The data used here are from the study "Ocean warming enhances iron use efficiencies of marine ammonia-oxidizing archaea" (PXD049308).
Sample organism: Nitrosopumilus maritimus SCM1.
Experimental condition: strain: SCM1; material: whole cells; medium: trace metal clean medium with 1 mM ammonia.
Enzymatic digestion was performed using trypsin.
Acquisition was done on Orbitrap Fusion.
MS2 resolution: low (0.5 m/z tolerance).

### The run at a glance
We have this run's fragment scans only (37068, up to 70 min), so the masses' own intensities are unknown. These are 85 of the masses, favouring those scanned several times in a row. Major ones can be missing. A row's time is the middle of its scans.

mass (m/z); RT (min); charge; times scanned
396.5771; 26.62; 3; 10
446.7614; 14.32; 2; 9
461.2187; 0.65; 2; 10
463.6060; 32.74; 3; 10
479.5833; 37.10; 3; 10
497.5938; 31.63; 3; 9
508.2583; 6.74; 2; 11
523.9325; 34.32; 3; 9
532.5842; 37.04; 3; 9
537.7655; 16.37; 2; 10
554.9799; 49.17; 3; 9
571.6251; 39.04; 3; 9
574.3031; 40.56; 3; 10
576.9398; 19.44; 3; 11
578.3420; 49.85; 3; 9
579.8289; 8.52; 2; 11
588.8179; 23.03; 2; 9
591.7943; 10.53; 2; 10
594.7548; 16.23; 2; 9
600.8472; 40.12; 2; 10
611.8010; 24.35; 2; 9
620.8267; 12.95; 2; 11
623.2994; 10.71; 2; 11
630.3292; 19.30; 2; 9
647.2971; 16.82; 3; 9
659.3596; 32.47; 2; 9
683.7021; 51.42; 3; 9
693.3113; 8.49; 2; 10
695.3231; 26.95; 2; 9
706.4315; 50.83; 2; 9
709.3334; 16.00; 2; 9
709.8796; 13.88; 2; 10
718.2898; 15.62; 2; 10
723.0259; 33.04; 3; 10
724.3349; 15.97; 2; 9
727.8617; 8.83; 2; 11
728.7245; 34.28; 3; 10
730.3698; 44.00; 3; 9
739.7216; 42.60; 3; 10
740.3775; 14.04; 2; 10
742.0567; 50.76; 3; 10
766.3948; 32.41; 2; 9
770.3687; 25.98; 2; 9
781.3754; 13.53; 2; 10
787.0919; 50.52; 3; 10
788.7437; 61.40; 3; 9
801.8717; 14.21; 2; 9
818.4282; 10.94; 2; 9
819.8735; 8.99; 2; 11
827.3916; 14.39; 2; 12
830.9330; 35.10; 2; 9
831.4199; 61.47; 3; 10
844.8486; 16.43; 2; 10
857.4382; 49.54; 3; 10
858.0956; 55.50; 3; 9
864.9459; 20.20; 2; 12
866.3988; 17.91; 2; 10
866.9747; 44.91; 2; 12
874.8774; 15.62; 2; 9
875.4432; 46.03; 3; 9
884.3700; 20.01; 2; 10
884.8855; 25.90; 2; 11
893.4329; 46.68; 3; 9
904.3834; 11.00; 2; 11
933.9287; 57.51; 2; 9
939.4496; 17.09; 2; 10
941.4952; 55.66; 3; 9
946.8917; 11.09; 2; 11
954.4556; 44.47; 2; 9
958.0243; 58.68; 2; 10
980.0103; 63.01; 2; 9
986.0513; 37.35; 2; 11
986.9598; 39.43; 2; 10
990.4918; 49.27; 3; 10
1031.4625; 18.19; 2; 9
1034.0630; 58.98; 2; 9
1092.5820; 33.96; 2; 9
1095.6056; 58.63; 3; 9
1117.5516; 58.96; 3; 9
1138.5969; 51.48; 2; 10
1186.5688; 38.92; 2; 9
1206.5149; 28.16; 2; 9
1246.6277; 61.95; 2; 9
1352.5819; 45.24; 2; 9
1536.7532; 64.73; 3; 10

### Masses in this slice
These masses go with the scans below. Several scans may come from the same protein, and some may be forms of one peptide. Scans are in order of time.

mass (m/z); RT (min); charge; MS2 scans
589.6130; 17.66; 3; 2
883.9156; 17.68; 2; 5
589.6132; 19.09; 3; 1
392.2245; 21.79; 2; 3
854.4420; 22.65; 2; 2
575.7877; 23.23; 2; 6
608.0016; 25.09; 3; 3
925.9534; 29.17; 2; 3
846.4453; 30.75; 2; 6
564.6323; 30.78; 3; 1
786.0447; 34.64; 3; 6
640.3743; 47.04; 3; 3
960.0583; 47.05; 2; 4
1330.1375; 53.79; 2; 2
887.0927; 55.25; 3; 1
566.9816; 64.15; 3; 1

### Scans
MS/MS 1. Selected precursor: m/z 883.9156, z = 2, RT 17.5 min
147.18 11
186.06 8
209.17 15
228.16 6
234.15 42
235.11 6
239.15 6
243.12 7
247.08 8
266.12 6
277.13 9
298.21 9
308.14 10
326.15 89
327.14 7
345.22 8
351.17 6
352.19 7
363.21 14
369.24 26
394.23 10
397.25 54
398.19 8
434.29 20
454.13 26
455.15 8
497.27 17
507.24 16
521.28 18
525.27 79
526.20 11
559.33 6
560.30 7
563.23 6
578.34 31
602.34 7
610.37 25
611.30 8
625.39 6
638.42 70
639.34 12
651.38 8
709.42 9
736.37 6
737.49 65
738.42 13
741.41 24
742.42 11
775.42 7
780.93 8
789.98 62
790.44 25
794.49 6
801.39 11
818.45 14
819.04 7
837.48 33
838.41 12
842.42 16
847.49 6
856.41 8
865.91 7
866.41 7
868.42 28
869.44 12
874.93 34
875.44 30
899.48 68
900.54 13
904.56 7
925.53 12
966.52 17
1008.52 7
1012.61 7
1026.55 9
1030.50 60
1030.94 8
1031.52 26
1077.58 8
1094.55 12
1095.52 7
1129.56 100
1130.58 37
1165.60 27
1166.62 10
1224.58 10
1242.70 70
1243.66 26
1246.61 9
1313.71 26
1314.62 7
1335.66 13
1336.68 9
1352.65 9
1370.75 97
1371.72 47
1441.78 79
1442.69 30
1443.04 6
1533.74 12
Best hit: MGHAGAIVMGTYGSAESK, near certain, 99%
Peak assignments:
- y1, 147.18
- y2, 234.15
- a3, 298.21
- b3-H2O, 308.14
- b3, 326.15
- y3-H2O, 345.22
- y3, 363.21
- a4, 369.24
- b4, 397.25
- b4 13C, 398.19
- y4, 434.29
- b5, 454.13
- b5 13C, 455.15
- a6, 497.27
- b6-H2O, 507.24
- y5, 521.28
- b6, 525.27
- b6 13C, 526.20
- y6-H2O, 560.30
- y6, 578.34
- a7, 610.37
- b7, 638.42
- b7 13C, 639.34
- a8, 709.42
- b8, 737.49
- b8 13C, 738.42
- y7, 741.41
- y7 13C, 742.42
- y16-H2O 2+, 780.93
- y16 2+, 789.98
- y17 2+, 818.45
- y8, 842.42
- b9, 868.42
- b9 13C, 869.44
- p-H2O 2+, 874.93
- y9, 899.48
- y9 13C, 900.54
- b10, 925.53
- b11-H2O, 1008.52
- y10-H2O, 1012.61
- b11, 1026.55
- y10, 1030.50
- y11, 1129.56
- y11 13C, 1130.58
- y12, 1242.70
- y12 13C, 1243.66
- b13, 1246.61
- y13, 1313.71
- y13 13C, 1314.62
- y14, 1370.75
- y14 13C, 1371.72
- y15, 1441.78
- y15 13C, 1442.69
- b16, 1533.74

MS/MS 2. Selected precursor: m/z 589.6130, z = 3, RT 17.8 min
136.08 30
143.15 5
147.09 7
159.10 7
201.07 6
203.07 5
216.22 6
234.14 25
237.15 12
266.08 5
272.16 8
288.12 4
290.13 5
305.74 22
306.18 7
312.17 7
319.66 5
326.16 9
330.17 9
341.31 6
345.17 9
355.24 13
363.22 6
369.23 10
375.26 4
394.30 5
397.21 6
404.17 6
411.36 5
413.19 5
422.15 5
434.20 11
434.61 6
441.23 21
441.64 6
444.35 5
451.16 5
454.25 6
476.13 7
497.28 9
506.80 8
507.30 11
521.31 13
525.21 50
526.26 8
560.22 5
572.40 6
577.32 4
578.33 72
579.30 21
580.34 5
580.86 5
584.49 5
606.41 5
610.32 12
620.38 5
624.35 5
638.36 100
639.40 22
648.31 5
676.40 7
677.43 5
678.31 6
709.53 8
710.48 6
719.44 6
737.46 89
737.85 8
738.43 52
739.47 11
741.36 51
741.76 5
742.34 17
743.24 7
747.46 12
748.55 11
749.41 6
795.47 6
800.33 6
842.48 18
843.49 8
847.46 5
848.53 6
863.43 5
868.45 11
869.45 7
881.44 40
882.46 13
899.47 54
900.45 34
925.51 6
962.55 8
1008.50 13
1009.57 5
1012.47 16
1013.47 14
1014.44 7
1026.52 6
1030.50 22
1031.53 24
Same neutral mass as scan 1, in a different charge state and at about the same time. Recurring here: that scan's y3, y4, y5, y6, y7, y8, y9 and y10.
Best hit: MGHAGAIVMGTYGSAESK, near certain, 99%
Peak assignments:
- imm(Y), 136.08
- y1, 147.09
- y2-H2O, 216.22
- y2, 234.14
- b3, 326.16
- y3-H2O, 345.17
- y3, 363.22
- b8 2+ or a4, 369.23
- b4, 397.21
- y4, 434.20
- y9-H2O 2+, 441.23
- b5, 454.25
- a6, 497.28
- y5, 521.31
- b6, 525.21
- b6 13C, 526.26
- y6, 578.33
- y6 13C, 579.30
- a7, 610.32
- b7-H2O, 620.38
- b7, 638.36
- b7 13C, 639.40
- b8-H2O, 719.44
- b8, 737.46
- y7, 741.36
- y8, 842.48
- y8 13C, 843.49
- b9, 868.45
- b9 13C, 869.45
- y9, 899.47
- y9 13C, 900.45
- b10, 925.51
- b11-H2O, 1008.50
- b11-H2O 13C, 1009.57
- y10-H2O, 1012.47
- b11, 1026.52
- y10, 1030.50

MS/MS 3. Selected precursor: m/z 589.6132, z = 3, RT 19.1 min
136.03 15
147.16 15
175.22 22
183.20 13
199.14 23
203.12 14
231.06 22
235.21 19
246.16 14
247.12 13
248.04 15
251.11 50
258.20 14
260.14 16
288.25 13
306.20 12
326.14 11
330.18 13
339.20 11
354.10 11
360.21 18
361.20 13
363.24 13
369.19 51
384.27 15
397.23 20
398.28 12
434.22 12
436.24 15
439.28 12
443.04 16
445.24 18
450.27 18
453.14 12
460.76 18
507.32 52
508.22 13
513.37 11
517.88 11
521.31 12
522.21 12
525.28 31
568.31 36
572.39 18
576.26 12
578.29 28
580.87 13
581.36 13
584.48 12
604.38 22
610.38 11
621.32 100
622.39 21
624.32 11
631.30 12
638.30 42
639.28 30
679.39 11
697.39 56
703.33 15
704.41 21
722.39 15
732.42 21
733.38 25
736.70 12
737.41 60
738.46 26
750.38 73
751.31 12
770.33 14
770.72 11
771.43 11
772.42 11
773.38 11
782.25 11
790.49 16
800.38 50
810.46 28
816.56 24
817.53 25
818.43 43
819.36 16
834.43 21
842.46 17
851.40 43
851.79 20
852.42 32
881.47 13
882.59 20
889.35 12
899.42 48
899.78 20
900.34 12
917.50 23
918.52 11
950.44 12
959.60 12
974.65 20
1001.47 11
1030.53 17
Same precursor as scan 2. Shared peaks include scan 2's y1, y3, y4, y5, y6, y8, y9 and y10.
Best hit: MGHAGAIVMGTYGSAESK, near certain, 99%
Peak assignments:
- imm(Y), 136.03
- y1, 147.16
- b4 2+, 199.14
- b3, 326.14
- y3, 363.24
- b8 2+ or a4, 369.19
- b4, 397.23
- y4, 434.22
- y9 2+, 450.27
- y5, 521.31
- b6, 525.28
- y6, 578.29
- b7, 638.30
- b8, 737.41
- b8 13C, 738.46
- y17 2+, 818.43
- y8, 842.46
- y9, 899.42
- y10, 1030.53

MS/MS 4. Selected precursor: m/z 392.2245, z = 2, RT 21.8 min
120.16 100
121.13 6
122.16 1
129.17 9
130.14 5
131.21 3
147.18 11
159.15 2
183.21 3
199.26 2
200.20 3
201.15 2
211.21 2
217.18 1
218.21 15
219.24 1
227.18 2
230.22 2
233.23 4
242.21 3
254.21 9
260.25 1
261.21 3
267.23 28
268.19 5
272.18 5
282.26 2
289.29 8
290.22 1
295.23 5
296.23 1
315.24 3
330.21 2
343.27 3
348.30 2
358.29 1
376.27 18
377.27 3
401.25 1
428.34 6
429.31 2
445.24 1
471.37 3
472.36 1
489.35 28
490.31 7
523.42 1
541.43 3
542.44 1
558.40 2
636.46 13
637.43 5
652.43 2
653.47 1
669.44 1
Best hit: FFLSAAK, near certain, 99%
Peak assignments:
- y1-H2O, 129.17
- y1, 147.18
- y2-H2O, 200.20
- y2, 218.21
- a2, 267.23
- y3-NH3, 272.18
- y3, 289.29
- b2, 295.23
- y4, 376.27
- y4 13C, 377.27
- y5-H2O, 471.37
- y5, 489.35
- y5 13C, 490.31
- y6, 636.46
- b6, 637.43

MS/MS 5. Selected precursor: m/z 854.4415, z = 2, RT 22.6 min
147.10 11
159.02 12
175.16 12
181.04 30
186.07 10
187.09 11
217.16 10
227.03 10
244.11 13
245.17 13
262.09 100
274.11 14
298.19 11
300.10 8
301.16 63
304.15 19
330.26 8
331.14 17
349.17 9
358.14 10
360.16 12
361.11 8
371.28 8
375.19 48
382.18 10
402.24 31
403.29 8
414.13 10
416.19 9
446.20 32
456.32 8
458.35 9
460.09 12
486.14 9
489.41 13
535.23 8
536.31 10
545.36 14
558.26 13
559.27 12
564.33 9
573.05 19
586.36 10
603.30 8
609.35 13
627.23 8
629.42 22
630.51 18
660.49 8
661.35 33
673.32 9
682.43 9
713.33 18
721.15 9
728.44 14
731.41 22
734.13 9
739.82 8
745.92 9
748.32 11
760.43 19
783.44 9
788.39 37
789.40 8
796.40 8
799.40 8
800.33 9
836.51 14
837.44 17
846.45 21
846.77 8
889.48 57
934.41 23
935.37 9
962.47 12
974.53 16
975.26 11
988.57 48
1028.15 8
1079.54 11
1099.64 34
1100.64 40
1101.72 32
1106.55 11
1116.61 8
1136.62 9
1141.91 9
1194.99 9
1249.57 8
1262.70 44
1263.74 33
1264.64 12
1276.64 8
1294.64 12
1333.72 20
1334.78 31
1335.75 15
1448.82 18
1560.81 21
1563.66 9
Best hit: NM[Oxidation]IAYGTNVVAGVTPGK, near certain, 99%
Peak assignments:
- y1, 147.10
- y2-H2O, 186.07
- y2-NH3, 187.09
- b2-H2O, 244.11
- b2, 262.09
- y3, 301.16
- b3-NH3, 358.14
- b3, 375.19
- y4, 402.24
- y4 13C, 403.29
- b4, 446.20
- y6, 558.26
- b5, 609.35
- y7, 629.42
- y8, 728.44
- b9-H2O, 962.47
- b10, 1079.54
- y12, 1099.64
- y13, 1262.70
- y13 13C, 1263.74
- y14, 1333.72

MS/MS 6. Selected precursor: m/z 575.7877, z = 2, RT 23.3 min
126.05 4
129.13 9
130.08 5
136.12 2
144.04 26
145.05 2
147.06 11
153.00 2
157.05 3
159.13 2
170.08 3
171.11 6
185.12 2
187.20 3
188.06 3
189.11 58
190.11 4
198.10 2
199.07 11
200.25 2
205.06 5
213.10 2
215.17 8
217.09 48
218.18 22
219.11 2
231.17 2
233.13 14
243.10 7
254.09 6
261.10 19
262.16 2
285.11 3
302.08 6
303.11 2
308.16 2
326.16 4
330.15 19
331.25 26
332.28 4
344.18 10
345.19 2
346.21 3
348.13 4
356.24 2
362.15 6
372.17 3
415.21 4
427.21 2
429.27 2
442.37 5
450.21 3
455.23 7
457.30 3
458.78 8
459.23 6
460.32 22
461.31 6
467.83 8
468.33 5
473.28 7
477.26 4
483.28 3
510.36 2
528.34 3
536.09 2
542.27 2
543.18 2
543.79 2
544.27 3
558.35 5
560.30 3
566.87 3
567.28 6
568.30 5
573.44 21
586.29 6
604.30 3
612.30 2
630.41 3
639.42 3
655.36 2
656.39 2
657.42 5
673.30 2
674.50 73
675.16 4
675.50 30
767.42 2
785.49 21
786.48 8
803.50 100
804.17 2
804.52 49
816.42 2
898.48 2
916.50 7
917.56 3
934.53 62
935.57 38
Best hit: DTMETLELAK, near certain, 99%
Peak assignments:
- y1-H2O, 129.13
- y1, 147.06
- a2, 189.11
- b2-H2O, 199.07
- b2, 217.09
- y2, 218.18
- b3-H2O, 330.15
- y3, 331.25
- b3, 348.13
- b4-H2O, 459.23
- y4, 460.32
- y4 13C, 461.31
- y8 2+, 467.83
- b4, 477.26
- b5-H2O, 560.30
- y5, 573.44
- y6-NH3, 657.42
- b6-H2O, 673.30
- y6, 674.50
- y7-H2O, 785.49
- y7, 803.50
- y8-H2O, 916.50
- y8, 934.53
- y8 13C, 935.57

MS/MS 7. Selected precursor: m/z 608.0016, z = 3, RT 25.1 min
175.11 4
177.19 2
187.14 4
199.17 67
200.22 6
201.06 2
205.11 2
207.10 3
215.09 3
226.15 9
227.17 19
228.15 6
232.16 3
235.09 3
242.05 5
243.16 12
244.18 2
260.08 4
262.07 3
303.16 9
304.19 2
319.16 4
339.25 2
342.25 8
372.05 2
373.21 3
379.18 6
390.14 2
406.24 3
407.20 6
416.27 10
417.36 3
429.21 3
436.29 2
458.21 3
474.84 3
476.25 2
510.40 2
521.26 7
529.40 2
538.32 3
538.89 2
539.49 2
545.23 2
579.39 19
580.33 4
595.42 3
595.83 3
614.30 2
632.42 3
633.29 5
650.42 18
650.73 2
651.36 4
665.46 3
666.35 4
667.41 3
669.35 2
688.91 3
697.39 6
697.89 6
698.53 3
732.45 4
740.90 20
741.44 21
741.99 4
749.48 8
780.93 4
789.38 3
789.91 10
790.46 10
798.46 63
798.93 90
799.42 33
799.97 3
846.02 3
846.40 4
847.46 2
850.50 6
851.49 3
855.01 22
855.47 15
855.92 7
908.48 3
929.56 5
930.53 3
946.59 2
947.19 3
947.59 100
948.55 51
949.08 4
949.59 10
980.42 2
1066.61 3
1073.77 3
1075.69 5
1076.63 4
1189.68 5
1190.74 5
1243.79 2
Best hit: IIDSGFNKPTVAYIAGR, near certain, 99%
Peak assignments:
- y1, 175.11
- a2, 199.17
- b2, 227.17
- y2, 232.16
- y3, 303.16
- b3, 342.25
- y4, 416.27
- y4 13C, 417.36
- y10 2+, 538.32
- y5, 579.39
- y5 13C, 580.33
- y11 2+, 595.42
- y6-H2O, 632.42
- y6, 650.42
- y13 2+, 697.39
- y14 2+, 740.90
- y7, 749.48
- y15 2+, 798.46
- y8, 850.50
- y8 13C, 851.49
- y16 2+, 855.01
- y9, 947.59
- y9 13C, 948.55
- y10, 1075.69
- y10 13C, 1076.63
- y11, 1189.68
- b12, 1243.79

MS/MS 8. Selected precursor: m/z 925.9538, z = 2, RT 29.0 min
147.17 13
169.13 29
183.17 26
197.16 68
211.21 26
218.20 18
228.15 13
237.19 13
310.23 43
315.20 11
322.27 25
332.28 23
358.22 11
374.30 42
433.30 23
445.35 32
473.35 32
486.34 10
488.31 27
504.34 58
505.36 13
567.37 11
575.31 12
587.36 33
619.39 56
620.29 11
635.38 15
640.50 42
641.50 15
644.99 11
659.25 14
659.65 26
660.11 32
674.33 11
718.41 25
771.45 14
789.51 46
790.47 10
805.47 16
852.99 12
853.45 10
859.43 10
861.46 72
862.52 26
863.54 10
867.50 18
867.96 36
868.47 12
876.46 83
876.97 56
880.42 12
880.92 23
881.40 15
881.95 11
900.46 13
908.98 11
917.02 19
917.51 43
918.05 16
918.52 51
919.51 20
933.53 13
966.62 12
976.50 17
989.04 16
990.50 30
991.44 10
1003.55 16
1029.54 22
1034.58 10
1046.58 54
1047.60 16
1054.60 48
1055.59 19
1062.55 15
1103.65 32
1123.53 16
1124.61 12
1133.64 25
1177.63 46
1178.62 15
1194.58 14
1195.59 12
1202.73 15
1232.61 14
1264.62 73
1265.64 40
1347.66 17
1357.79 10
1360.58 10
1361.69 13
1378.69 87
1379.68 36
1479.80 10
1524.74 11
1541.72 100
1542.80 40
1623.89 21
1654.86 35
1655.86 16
Best hit: VPIYNSMQEAVDATNAK, near certain, 99%
Peak assignments:
- y1, 147.17
- a2, 169.13
- b2, 197.16
- y2, 218.20
- b3, 310.23
- y3-NH3, 315.20
- y3, 332.28
- y4, 433.30
- a4, 445.35
- b4, 473.35
- y5-H2O, 486.34
- y5, 504.34
- y5 13C, 505.36
- b5, 587.36
- y6, 619.39
- y6 13C, 620.29
- b6, 674.33
- y7, 718.41
- y8-H2O or y14 2+, 771.45
- y8, 789.51
- y8 13C, 790.47
- b7, 805.47
- y16 2+, 876.46
- y9-H2O, 900.46
- p-H2O 2+, 917.02
- y9, 918.52
- y9 13C, 919.51
- b8, 933.53
- y10-NH3, 1029.54
- a9, 1034.58
- y10, 1046.58
- y10 13C, 1047.60
- b9, 1062.55
- b10, 1133.64
- y11, 1177.63
- y11 13C, 1178.62
- b11, 1232.61
- y12, 1264.62
- y12 13C, 1265.64
- b12, 1347.66
- y13-NH3, 1361.69
- y13, 1378.69
- y13 13C, 1379.68
- y14-NH3, 1524.74
- y14, 1541.72
- y14 13C, 1542.80
- y15, 1654.86
- y15 13C, 1655.86

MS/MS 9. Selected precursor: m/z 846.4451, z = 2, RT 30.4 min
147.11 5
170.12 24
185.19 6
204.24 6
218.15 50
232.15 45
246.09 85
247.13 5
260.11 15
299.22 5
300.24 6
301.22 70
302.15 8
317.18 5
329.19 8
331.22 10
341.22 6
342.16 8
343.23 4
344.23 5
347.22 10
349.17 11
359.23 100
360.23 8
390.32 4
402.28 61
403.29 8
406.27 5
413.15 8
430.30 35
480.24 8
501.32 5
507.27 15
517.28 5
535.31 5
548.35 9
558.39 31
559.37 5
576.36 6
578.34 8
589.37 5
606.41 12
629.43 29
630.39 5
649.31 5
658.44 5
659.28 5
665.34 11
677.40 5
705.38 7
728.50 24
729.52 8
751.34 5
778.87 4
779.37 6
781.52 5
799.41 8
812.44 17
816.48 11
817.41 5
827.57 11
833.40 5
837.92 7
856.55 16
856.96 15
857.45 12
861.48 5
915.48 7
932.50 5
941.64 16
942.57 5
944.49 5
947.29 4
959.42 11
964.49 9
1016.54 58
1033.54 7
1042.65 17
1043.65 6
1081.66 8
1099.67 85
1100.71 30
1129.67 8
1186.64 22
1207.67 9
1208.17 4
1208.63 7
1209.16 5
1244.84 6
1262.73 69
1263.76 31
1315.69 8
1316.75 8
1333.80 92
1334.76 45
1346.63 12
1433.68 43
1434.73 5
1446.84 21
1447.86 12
Against scan 5, this peptide measures about 15.99 Da lighter. Shared peaks include scan 5's y3, y4, y6, y7, y8, y12, y13 and y14. Shifted by that mass: scan 5's b2 to 246.09, b3 to 359.23, b4 to 430.30.
Best hit: NMIAYGTNVVAGVTPGK, near certain, 99%
Peak assignments:
- y1, 147.11
- y2, 204.24
- a2, 218.15
- b2, 246.09
- y3, 301.22
- a3, 331.22
- b3-H2O, 341.22
- b3-NH3, 342.16
- b3, 359.23
- b3 13C, 360.23
- y4, 402.28
- y4 13C, 403.29
- b4-NH3, 413.15
- b4, 430.30
- y5, 501.32
- y6, 558.39
- y6 13C, 559.37
- b5-NH3, 576.36
- y7, 629.43
- y7 13C, 630.39
- y8, 728.50
- y8 13C, 729.52
- b7, 751.34
- y9, 827.57
- y10, 941.64
- y10 13C, 942.57
- b9, 964.49
- y11, 1042.65
- y11 13C, 1043.65
- y12-H2O, 1081.66
- y12, 1099.67
- y12 13C, 1100.71
- y13, 1262.73
- y13 13C, 1263.76
- y14-H2O, 1315.69
- y14-NH3, 1316.75
- y14, 1333.80
- y14 13C, 1334.76
- y15, 1446.84
- y15 13C, 1447.86

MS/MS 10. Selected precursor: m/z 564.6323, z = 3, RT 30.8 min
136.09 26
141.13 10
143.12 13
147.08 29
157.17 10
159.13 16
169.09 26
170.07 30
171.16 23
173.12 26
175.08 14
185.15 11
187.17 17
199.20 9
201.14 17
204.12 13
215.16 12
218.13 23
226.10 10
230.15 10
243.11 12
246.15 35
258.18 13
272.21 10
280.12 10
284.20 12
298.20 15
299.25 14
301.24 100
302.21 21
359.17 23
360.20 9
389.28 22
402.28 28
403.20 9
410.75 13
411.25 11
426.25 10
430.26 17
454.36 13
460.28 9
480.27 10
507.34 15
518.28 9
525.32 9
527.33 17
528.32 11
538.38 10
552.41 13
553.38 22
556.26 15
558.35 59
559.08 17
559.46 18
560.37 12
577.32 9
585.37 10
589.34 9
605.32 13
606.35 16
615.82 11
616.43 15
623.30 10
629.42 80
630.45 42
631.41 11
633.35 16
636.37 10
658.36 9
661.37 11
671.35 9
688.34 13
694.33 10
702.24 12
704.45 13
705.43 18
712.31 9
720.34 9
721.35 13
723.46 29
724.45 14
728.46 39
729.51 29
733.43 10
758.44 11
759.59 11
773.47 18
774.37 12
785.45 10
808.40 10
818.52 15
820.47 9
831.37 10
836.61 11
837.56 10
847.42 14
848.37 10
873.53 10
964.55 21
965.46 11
The same neutral mass as scan 9, in a different charge state and at about the same time. The peaks in common include that scan's b9, y1, y2, y3, y4, y6, y7 and y8.
Best hit: NMIAYGTNVVAGVTPGK, near certain, 99%
Peak assignments:
- imm(Y), 136.09
- y1, 147.08
- y2-NH3, 187.17
- y2, 204.12
- a2, 218.13
- b2, 246.15
- y3-NH3, 284.20
- y3, 301.24
- b3, 359.17
- y4, 402.28
- y4 13C, 403.20
- b4, 430.26
- y6, 558.35
- y7, 629.42
- y7 13C, 630.45
- b6-NH3, 633.35
- y8, 728.46
- b16 2+, 773.47
- b9, 964.55
- b9 13C, 965.46

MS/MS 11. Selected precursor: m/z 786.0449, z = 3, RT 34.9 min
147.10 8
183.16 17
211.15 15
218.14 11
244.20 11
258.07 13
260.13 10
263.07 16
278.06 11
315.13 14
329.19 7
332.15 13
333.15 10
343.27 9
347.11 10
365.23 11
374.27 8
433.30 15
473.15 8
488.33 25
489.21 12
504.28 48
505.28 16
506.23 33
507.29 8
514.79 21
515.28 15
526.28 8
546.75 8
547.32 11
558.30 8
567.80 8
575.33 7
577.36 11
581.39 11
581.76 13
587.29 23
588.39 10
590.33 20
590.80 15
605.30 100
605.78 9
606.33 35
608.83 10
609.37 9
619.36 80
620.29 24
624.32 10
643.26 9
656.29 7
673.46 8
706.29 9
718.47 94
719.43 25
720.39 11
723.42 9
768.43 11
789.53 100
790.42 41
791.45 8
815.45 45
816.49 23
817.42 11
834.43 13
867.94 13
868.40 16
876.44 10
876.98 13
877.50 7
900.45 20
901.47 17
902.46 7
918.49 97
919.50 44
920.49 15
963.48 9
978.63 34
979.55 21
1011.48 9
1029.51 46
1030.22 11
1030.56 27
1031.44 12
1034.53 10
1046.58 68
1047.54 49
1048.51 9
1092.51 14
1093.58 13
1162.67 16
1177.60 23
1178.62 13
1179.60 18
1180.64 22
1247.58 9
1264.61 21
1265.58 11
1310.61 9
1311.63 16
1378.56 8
Relative to scan 8, the neutral mass is about 505.22 Da heavier. Recurring here: that scan's y6, y7, y8, y9, y10, y11, y12 and y16 2+. Moved by the same mass: scan 8's b3 to 815.45 (b7 here), b4 to 978.63 (b8 here), b5 to 1092.51 (b9 here), b6 to 1179.60 (b10 here), b7 to 1310.61 (b11 here).
Best hit: FDDKVPIYNSMQEAVDATNAK, near certain, 99%
Peak assignments:
- y1, 147.10
- y2, 218.14
- b2, 263.07
- y3, 332.15
- y4, 433.30
- y5, 504.28
- y5 13C, 505.28
- b4, 506.23
- b4 13C, 507.29
- a5, 577.36
- b5-H2O, 587.29
- b5-H2O 13C, 588.39
- b10 2+, 590.33
- b5, 605.30
- y6, 619.36
- y6 13C, 620.29
- b11 2+, 656.29
- y7, 718.47
- y7 13C, 719.43
- y8, 789.53
- y8 13C, 790.42
- b7, 815.45
- b7 13C, 816.49
- y16 2+, 876.44
- y9-H2O, 900.45
- y9, 918.49
- y9 13C, 919.50
- b8, 978.63
- b8 13C, 979.55
- y10, 1046.58
- b9, 1092.51
- y11, 1177.60
- y11 13C, 1178.62
- b10, 1179.60
- y12-NH3, 1247.58
- y12, 1264.61
- y12 13C, 1265.58
- b11, 1310.61

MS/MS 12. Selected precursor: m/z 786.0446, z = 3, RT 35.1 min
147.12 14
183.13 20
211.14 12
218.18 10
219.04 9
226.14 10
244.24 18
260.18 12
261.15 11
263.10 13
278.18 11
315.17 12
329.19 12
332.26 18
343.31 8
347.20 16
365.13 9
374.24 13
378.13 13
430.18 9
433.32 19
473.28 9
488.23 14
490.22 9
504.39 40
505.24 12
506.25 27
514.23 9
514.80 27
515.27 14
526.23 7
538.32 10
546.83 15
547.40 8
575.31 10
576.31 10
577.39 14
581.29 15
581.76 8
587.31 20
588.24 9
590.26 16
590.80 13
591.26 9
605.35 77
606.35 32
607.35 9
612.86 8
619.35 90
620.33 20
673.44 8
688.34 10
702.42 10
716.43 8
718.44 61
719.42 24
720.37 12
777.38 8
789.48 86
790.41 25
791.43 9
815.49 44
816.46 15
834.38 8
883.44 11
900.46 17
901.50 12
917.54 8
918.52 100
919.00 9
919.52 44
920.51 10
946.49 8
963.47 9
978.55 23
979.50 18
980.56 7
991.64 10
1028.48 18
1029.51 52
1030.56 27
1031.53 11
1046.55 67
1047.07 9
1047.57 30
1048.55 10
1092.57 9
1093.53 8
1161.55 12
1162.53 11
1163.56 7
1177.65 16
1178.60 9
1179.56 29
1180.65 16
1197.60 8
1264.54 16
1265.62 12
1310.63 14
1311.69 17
Same precursor as scan 11 and at about the same time. Shared peaks include that scan's y5, y6, y7, y8, y9, y10, y11 and y12.
Best hit: FDDKVPIYNSMQEAVDATNAK, near certain, 99%
Peak assignments:
- y1, 147.12
- y2, 218.18
- b2, 263.10
- y3-NH3, 315.17
- y3, 332.26
- b3, 378.13
- y4, 433.32
- b4-H2O, 488.23
- y5, 504.39
- y5 13C, 505.24
- b4, 506.25
- b9 2+, 546.83
- a5, 577.39
- b5-H2O, 587.31
- b5-H2O 13C, 588.24
- b10 2+, 590.26
- b5, 605.35
- b5 13C, 606.35
- y6, 619.35
- y6 13C, 620.33
- b6, 702.42
- y7, 718.44
- y7 13C, 719.42
- y8, 789.48
- y8 13C, 790.41
- b7, 815.49
- b7 13C, 816.46
- y9-H2O, 900.46
- y9, 918.52
- b8, 978.55
- b8 13C, 979.50
- y10-NH3, 1029.51
- y10-NH3 13C, 1030.56
- y10, 1046.55
- b9, 1092.57
- b9 13C, 1093.53
- y11, 1177.65
- y11 13C, 1178.60
- b10, 1179.56
- b10 13C, 1180.65
- y12, 1264.54
- y12 13C, 1265.62
- b11, 1310.63

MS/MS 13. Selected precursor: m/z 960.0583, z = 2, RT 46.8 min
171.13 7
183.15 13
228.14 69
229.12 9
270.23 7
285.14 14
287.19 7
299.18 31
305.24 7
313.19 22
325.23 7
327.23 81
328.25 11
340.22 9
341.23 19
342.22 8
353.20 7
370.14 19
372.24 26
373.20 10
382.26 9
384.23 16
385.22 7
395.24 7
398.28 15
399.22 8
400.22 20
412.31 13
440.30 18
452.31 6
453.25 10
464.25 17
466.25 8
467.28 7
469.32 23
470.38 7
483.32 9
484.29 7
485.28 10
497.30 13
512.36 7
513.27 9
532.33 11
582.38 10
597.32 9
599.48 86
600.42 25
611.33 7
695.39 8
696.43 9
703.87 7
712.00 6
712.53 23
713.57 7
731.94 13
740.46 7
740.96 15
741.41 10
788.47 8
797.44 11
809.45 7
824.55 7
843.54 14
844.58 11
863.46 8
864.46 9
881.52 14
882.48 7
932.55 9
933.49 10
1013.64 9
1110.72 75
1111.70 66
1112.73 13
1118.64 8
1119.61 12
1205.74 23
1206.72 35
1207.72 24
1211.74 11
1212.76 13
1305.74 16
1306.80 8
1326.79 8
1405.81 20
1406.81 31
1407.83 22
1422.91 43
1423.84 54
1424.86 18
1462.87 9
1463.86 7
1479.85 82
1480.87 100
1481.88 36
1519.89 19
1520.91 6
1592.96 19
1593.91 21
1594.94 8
Best hit: GAVVIGPNTPGIMIPELIK, near certain, 99%
Peak assignments:
- b3, 228.14
- a4, 299.18
- b4, 327.23
- a5, 412.31
- b5, 440.30
- a6, 469.32
- y4-NH3, 485.28
- b6, 497.30
- y5-NH3, 582.38
- y5, 599.48
- y5 13C, 600.42
- y13 2+, 712.00
- y6, 712.53
- y6 13C, 713.57
- y14 2+, 740.46
- b9, 809.45
- y7, 843.54
- y9, 1013.64
- y10, 1110.72
- y10 13C, 1111.70
- y11, 1211.74
- y13-NH3, 1405.81
- y13, 1422.91
- y14-NH3, 1462.87
- y14-NH3 13C, 1463.86
- y14, 1479.85
- y15, 1592.96
- y15 13C, 1593.91

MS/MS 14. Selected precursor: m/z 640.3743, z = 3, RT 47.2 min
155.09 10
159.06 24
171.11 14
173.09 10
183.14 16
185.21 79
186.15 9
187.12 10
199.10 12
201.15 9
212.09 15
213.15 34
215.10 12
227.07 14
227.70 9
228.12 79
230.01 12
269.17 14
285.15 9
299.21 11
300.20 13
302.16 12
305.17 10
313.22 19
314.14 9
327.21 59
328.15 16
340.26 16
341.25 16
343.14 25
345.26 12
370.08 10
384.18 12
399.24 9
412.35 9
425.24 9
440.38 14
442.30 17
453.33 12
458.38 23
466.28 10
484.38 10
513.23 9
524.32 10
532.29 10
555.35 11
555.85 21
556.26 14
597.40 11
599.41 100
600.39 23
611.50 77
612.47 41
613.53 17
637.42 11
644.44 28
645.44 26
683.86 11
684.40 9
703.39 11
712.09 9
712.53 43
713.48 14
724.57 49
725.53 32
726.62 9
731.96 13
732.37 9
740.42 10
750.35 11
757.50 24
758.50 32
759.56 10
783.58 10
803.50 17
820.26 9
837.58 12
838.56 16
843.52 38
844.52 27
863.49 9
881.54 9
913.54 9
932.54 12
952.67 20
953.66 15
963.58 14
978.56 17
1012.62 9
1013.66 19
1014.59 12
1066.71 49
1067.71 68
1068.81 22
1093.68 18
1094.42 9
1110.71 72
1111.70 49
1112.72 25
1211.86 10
Same neutral mass as scan 13, at another charge and at about the same time. Shared peaks include that scan's b5, y5, y6, y7, y9, y10, y13 2+ and y14 2+.
Best hit: GAVVIGPNTPGIMIPELIK, near certain, 99%
Peak assignments:
- b3, 228.12
- a4, 299.21
- b4, 327.21
- a5, 412.35
- b5, 440.38
- y10 2+, 555.85
- y5, 599.41
- y5 13C, 600.39
- y13 2+, 712.09
- y6, 712.53
- y6 13C, 713.48
- y14 2+, 740.42
- y7, 843.52
- b11, 963.58
- y9, 1013.66
- y9 13C, 1014.59
- y10, 1110.71
- y10 13C, 1111.70

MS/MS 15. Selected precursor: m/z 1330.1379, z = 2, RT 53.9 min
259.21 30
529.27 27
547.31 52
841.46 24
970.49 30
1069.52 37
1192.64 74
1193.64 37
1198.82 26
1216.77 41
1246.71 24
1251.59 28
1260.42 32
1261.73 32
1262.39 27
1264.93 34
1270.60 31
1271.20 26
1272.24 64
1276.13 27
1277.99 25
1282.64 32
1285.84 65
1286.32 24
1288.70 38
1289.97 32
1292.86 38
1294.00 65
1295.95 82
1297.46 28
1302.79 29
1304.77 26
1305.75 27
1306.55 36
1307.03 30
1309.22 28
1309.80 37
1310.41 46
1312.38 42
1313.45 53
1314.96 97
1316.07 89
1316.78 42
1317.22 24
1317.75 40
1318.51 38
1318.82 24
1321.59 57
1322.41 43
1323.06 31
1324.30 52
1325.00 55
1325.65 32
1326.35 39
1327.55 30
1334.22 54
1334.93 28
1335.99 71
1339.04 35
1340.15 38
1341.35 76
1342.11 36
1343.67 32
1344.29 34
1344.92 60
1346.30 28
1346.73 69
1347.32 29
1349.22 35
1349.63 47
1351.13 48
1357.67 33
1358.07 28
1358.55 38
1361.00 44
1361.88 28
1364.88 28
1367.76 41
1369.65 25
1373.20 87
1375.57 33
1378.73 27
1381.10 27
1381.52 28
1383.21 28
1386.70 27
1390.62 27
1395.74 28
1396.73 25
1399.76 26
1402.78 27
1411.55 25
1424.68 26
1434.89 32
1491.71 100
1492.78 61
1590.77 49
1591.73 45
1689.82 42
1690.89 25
Best hit: DIPDLEGMVVVGEIGGDSEEMLAQR, very likely, 90%
Peak assignments:
- b9, 970.49
- b10, 1069.52
- y11, 1192.64
- y11 13C, 1193.64
- y12, 1305.75
- p-H2O 2+, 1321.59
- y13, 1434.89
- y14, 1491.71
- y14 13C, 1492.78
- y15, 1590.77
- y15 13C, 1591.73
- y16, 1689.82
- y16 13C, 1690.89

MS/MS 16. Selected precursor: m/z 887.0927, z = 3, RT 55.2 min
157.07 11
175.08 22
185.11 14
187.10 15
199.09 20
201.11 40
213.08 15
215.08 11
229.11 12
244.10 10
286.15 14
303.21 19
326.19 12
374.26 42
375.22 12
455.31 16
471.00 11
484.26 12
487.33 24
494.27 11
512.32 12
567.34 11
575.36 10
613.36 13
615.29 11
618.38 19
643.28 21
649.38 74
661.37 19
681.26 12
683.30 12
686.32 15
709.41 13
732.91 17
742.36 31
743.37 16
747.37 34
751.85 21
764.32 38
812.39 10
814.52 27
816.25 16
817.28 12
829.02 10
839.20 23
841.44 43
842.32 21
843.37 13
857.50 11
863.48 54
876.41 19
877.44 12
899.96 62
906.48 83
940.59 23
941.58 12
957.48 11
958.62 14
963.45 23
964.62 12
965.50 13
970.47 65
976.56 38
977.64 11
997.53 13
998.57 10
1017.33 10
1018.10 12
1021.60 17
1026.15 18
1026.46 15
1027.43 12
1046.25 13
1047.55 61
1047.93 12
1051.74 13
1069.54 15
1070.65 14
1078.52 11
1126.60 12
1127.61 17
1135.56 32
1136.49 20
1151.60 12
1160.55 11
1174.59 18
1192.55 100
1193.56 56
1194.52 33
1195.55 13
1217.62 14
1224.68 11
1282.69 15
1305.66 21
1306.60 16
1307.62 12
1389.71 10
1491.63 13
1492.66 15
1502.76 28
The same neutral mass as scan 15, in a different charge state. Recurring here: scan 15's b9, b10, y11, y12 and y14.
Best hit: DIPDLEGMVVVGEIGGDSEEMLAQR, near certain, 98%
Peak assignments:
- y1, 175.08
- a2, 201.11
- b2, 229.11
- y2-NH3, 286.15
- y2, 303.21
- b3, 326.19
- y3, 374.26
- y3 13C, 375.22
- y4, 487.33
- b12 2+, 613.36
- y5, 618.38
- b6, 683.30
- y6, 747.37
- y7, 876.41
- y7 13C, 877.44
- y8, 963.45
- y8 13C, 964.62
- b9, 970.47
- b20 2+, 1021.60
- b10, 1069.54
- y9, 1078.52
- y10, 1135.56
- y10 13C, 1136.49
- y11, 1192.55
- y11 13C, 1193.56
- y12, 1305.66
- y12 13C, 1306.60
- y14, 1491.63
- y14 13C, 1492.66

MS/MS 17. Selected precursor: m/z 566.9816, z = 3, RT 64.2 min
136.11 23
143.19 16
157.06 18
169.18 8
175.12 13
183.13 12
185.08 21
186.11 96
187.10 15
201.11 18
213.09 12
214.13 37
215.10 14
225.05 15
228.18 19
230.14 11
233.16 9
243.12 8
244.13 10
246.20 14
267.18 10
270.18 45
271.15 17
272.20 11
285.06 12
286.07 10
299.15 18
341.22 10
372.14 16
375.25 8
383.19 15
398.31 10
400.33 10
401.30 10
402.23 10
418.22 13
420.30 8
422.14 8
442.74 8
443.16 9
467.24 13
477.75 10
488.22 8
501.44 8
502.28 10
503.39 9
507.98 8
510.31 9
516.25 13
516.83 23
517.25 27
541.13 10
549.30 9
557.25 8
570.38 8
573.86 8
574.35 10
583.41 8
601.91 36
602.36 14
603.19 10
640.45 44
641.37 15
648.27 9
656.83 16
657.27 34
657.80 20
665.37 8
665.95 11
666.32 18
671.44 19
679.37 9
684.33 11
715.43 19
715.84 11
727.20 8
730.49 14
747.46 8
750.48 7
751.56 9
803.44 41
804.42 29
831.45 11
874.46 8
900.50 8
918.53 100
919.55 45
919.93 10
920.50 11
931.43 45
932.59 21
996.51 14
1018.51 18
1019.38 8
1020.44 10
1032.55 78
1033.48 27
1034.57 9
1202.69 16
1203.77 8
Best hit: GVIVQGITGAYGSLHAR, near certain, 99%
Peak assignments:
- imm(Y), 136.11
- b2, 157.06
- y1, 175.12
- y2-H2O, 228.18
- y2, 246.20
- b3, 270.18
- a4, 341.22
- y3, 383.19
- y10 2+, 517.25
- y5, 583.41
- y12 2+, 601.91
- y6, 640.45
- y6 13C, 641.37
- y13 2+, 666.32
- y14 2+, 715.43
- b8-H2O, 750.48
- y7, 803.44
- y8, 874.46
- y9, 931.43
- y9 13C, 932.59
- y10, 1032.55
- y10 13C, 1033.48
- y12, 1202.69

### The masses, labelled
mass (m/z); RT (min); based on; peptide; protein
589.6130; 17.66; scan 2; MGHAGAIVMGTYGSAESK; sucD
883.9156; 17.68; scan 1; MGHAGAIVMGTYGSAESK; sucD
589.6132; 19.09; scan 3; MGHAGAIVMGTYGSAESK; sucD
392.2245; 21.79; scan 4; FFLSAAK; sucD
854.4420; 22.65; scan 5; NM[Oxidation]IAYGTNVVAGVTPGK; sucD
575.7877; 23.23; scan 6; DTMETLELAK; sucD
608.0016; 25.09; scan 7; IIDSGFNKPTVAYIAGR; sucD
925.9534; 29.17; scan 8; VPIYNSMQEAVDATNAK; sucD
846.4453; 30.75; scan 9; NMIAYGTNVVAGVTPGK; sucD
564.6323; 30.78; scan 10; NMIAYGTNVVAGVTPGK; sucD
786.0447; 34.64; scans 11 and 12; FDDKVPIYNSMQEAVDATNAK; sucD
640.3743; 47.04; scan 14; GAVVIGPNTPGIMIPELIK; sucD
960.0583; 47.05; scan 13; GAVVIGPNTPGIMIPELIK; sucD
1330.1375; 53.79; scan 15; DIPDLEGMVVVGEIGGDSEEMLAQR; sucD
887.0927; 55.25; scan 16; DIPDLEGMVVVGEIGGDSEEMLAQR; sucD
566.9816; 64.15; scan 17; GVIVQGITGAYGSLHAR; sucD

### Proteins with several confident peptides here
- Scans 1, 2, 3, 4, 5, 6, 7, 8, 9, 10, 11, 12, 13, 14, 15, 16 and 17: 10 peptides of Succinate--CoA ligase [ADP-forming] subunit alpha (sucD, A9A4P2). These scans cover residues 21-54, 59-79, 89-95, 116-125, 128-146, 209-250 and 258-275 of its 305 residues.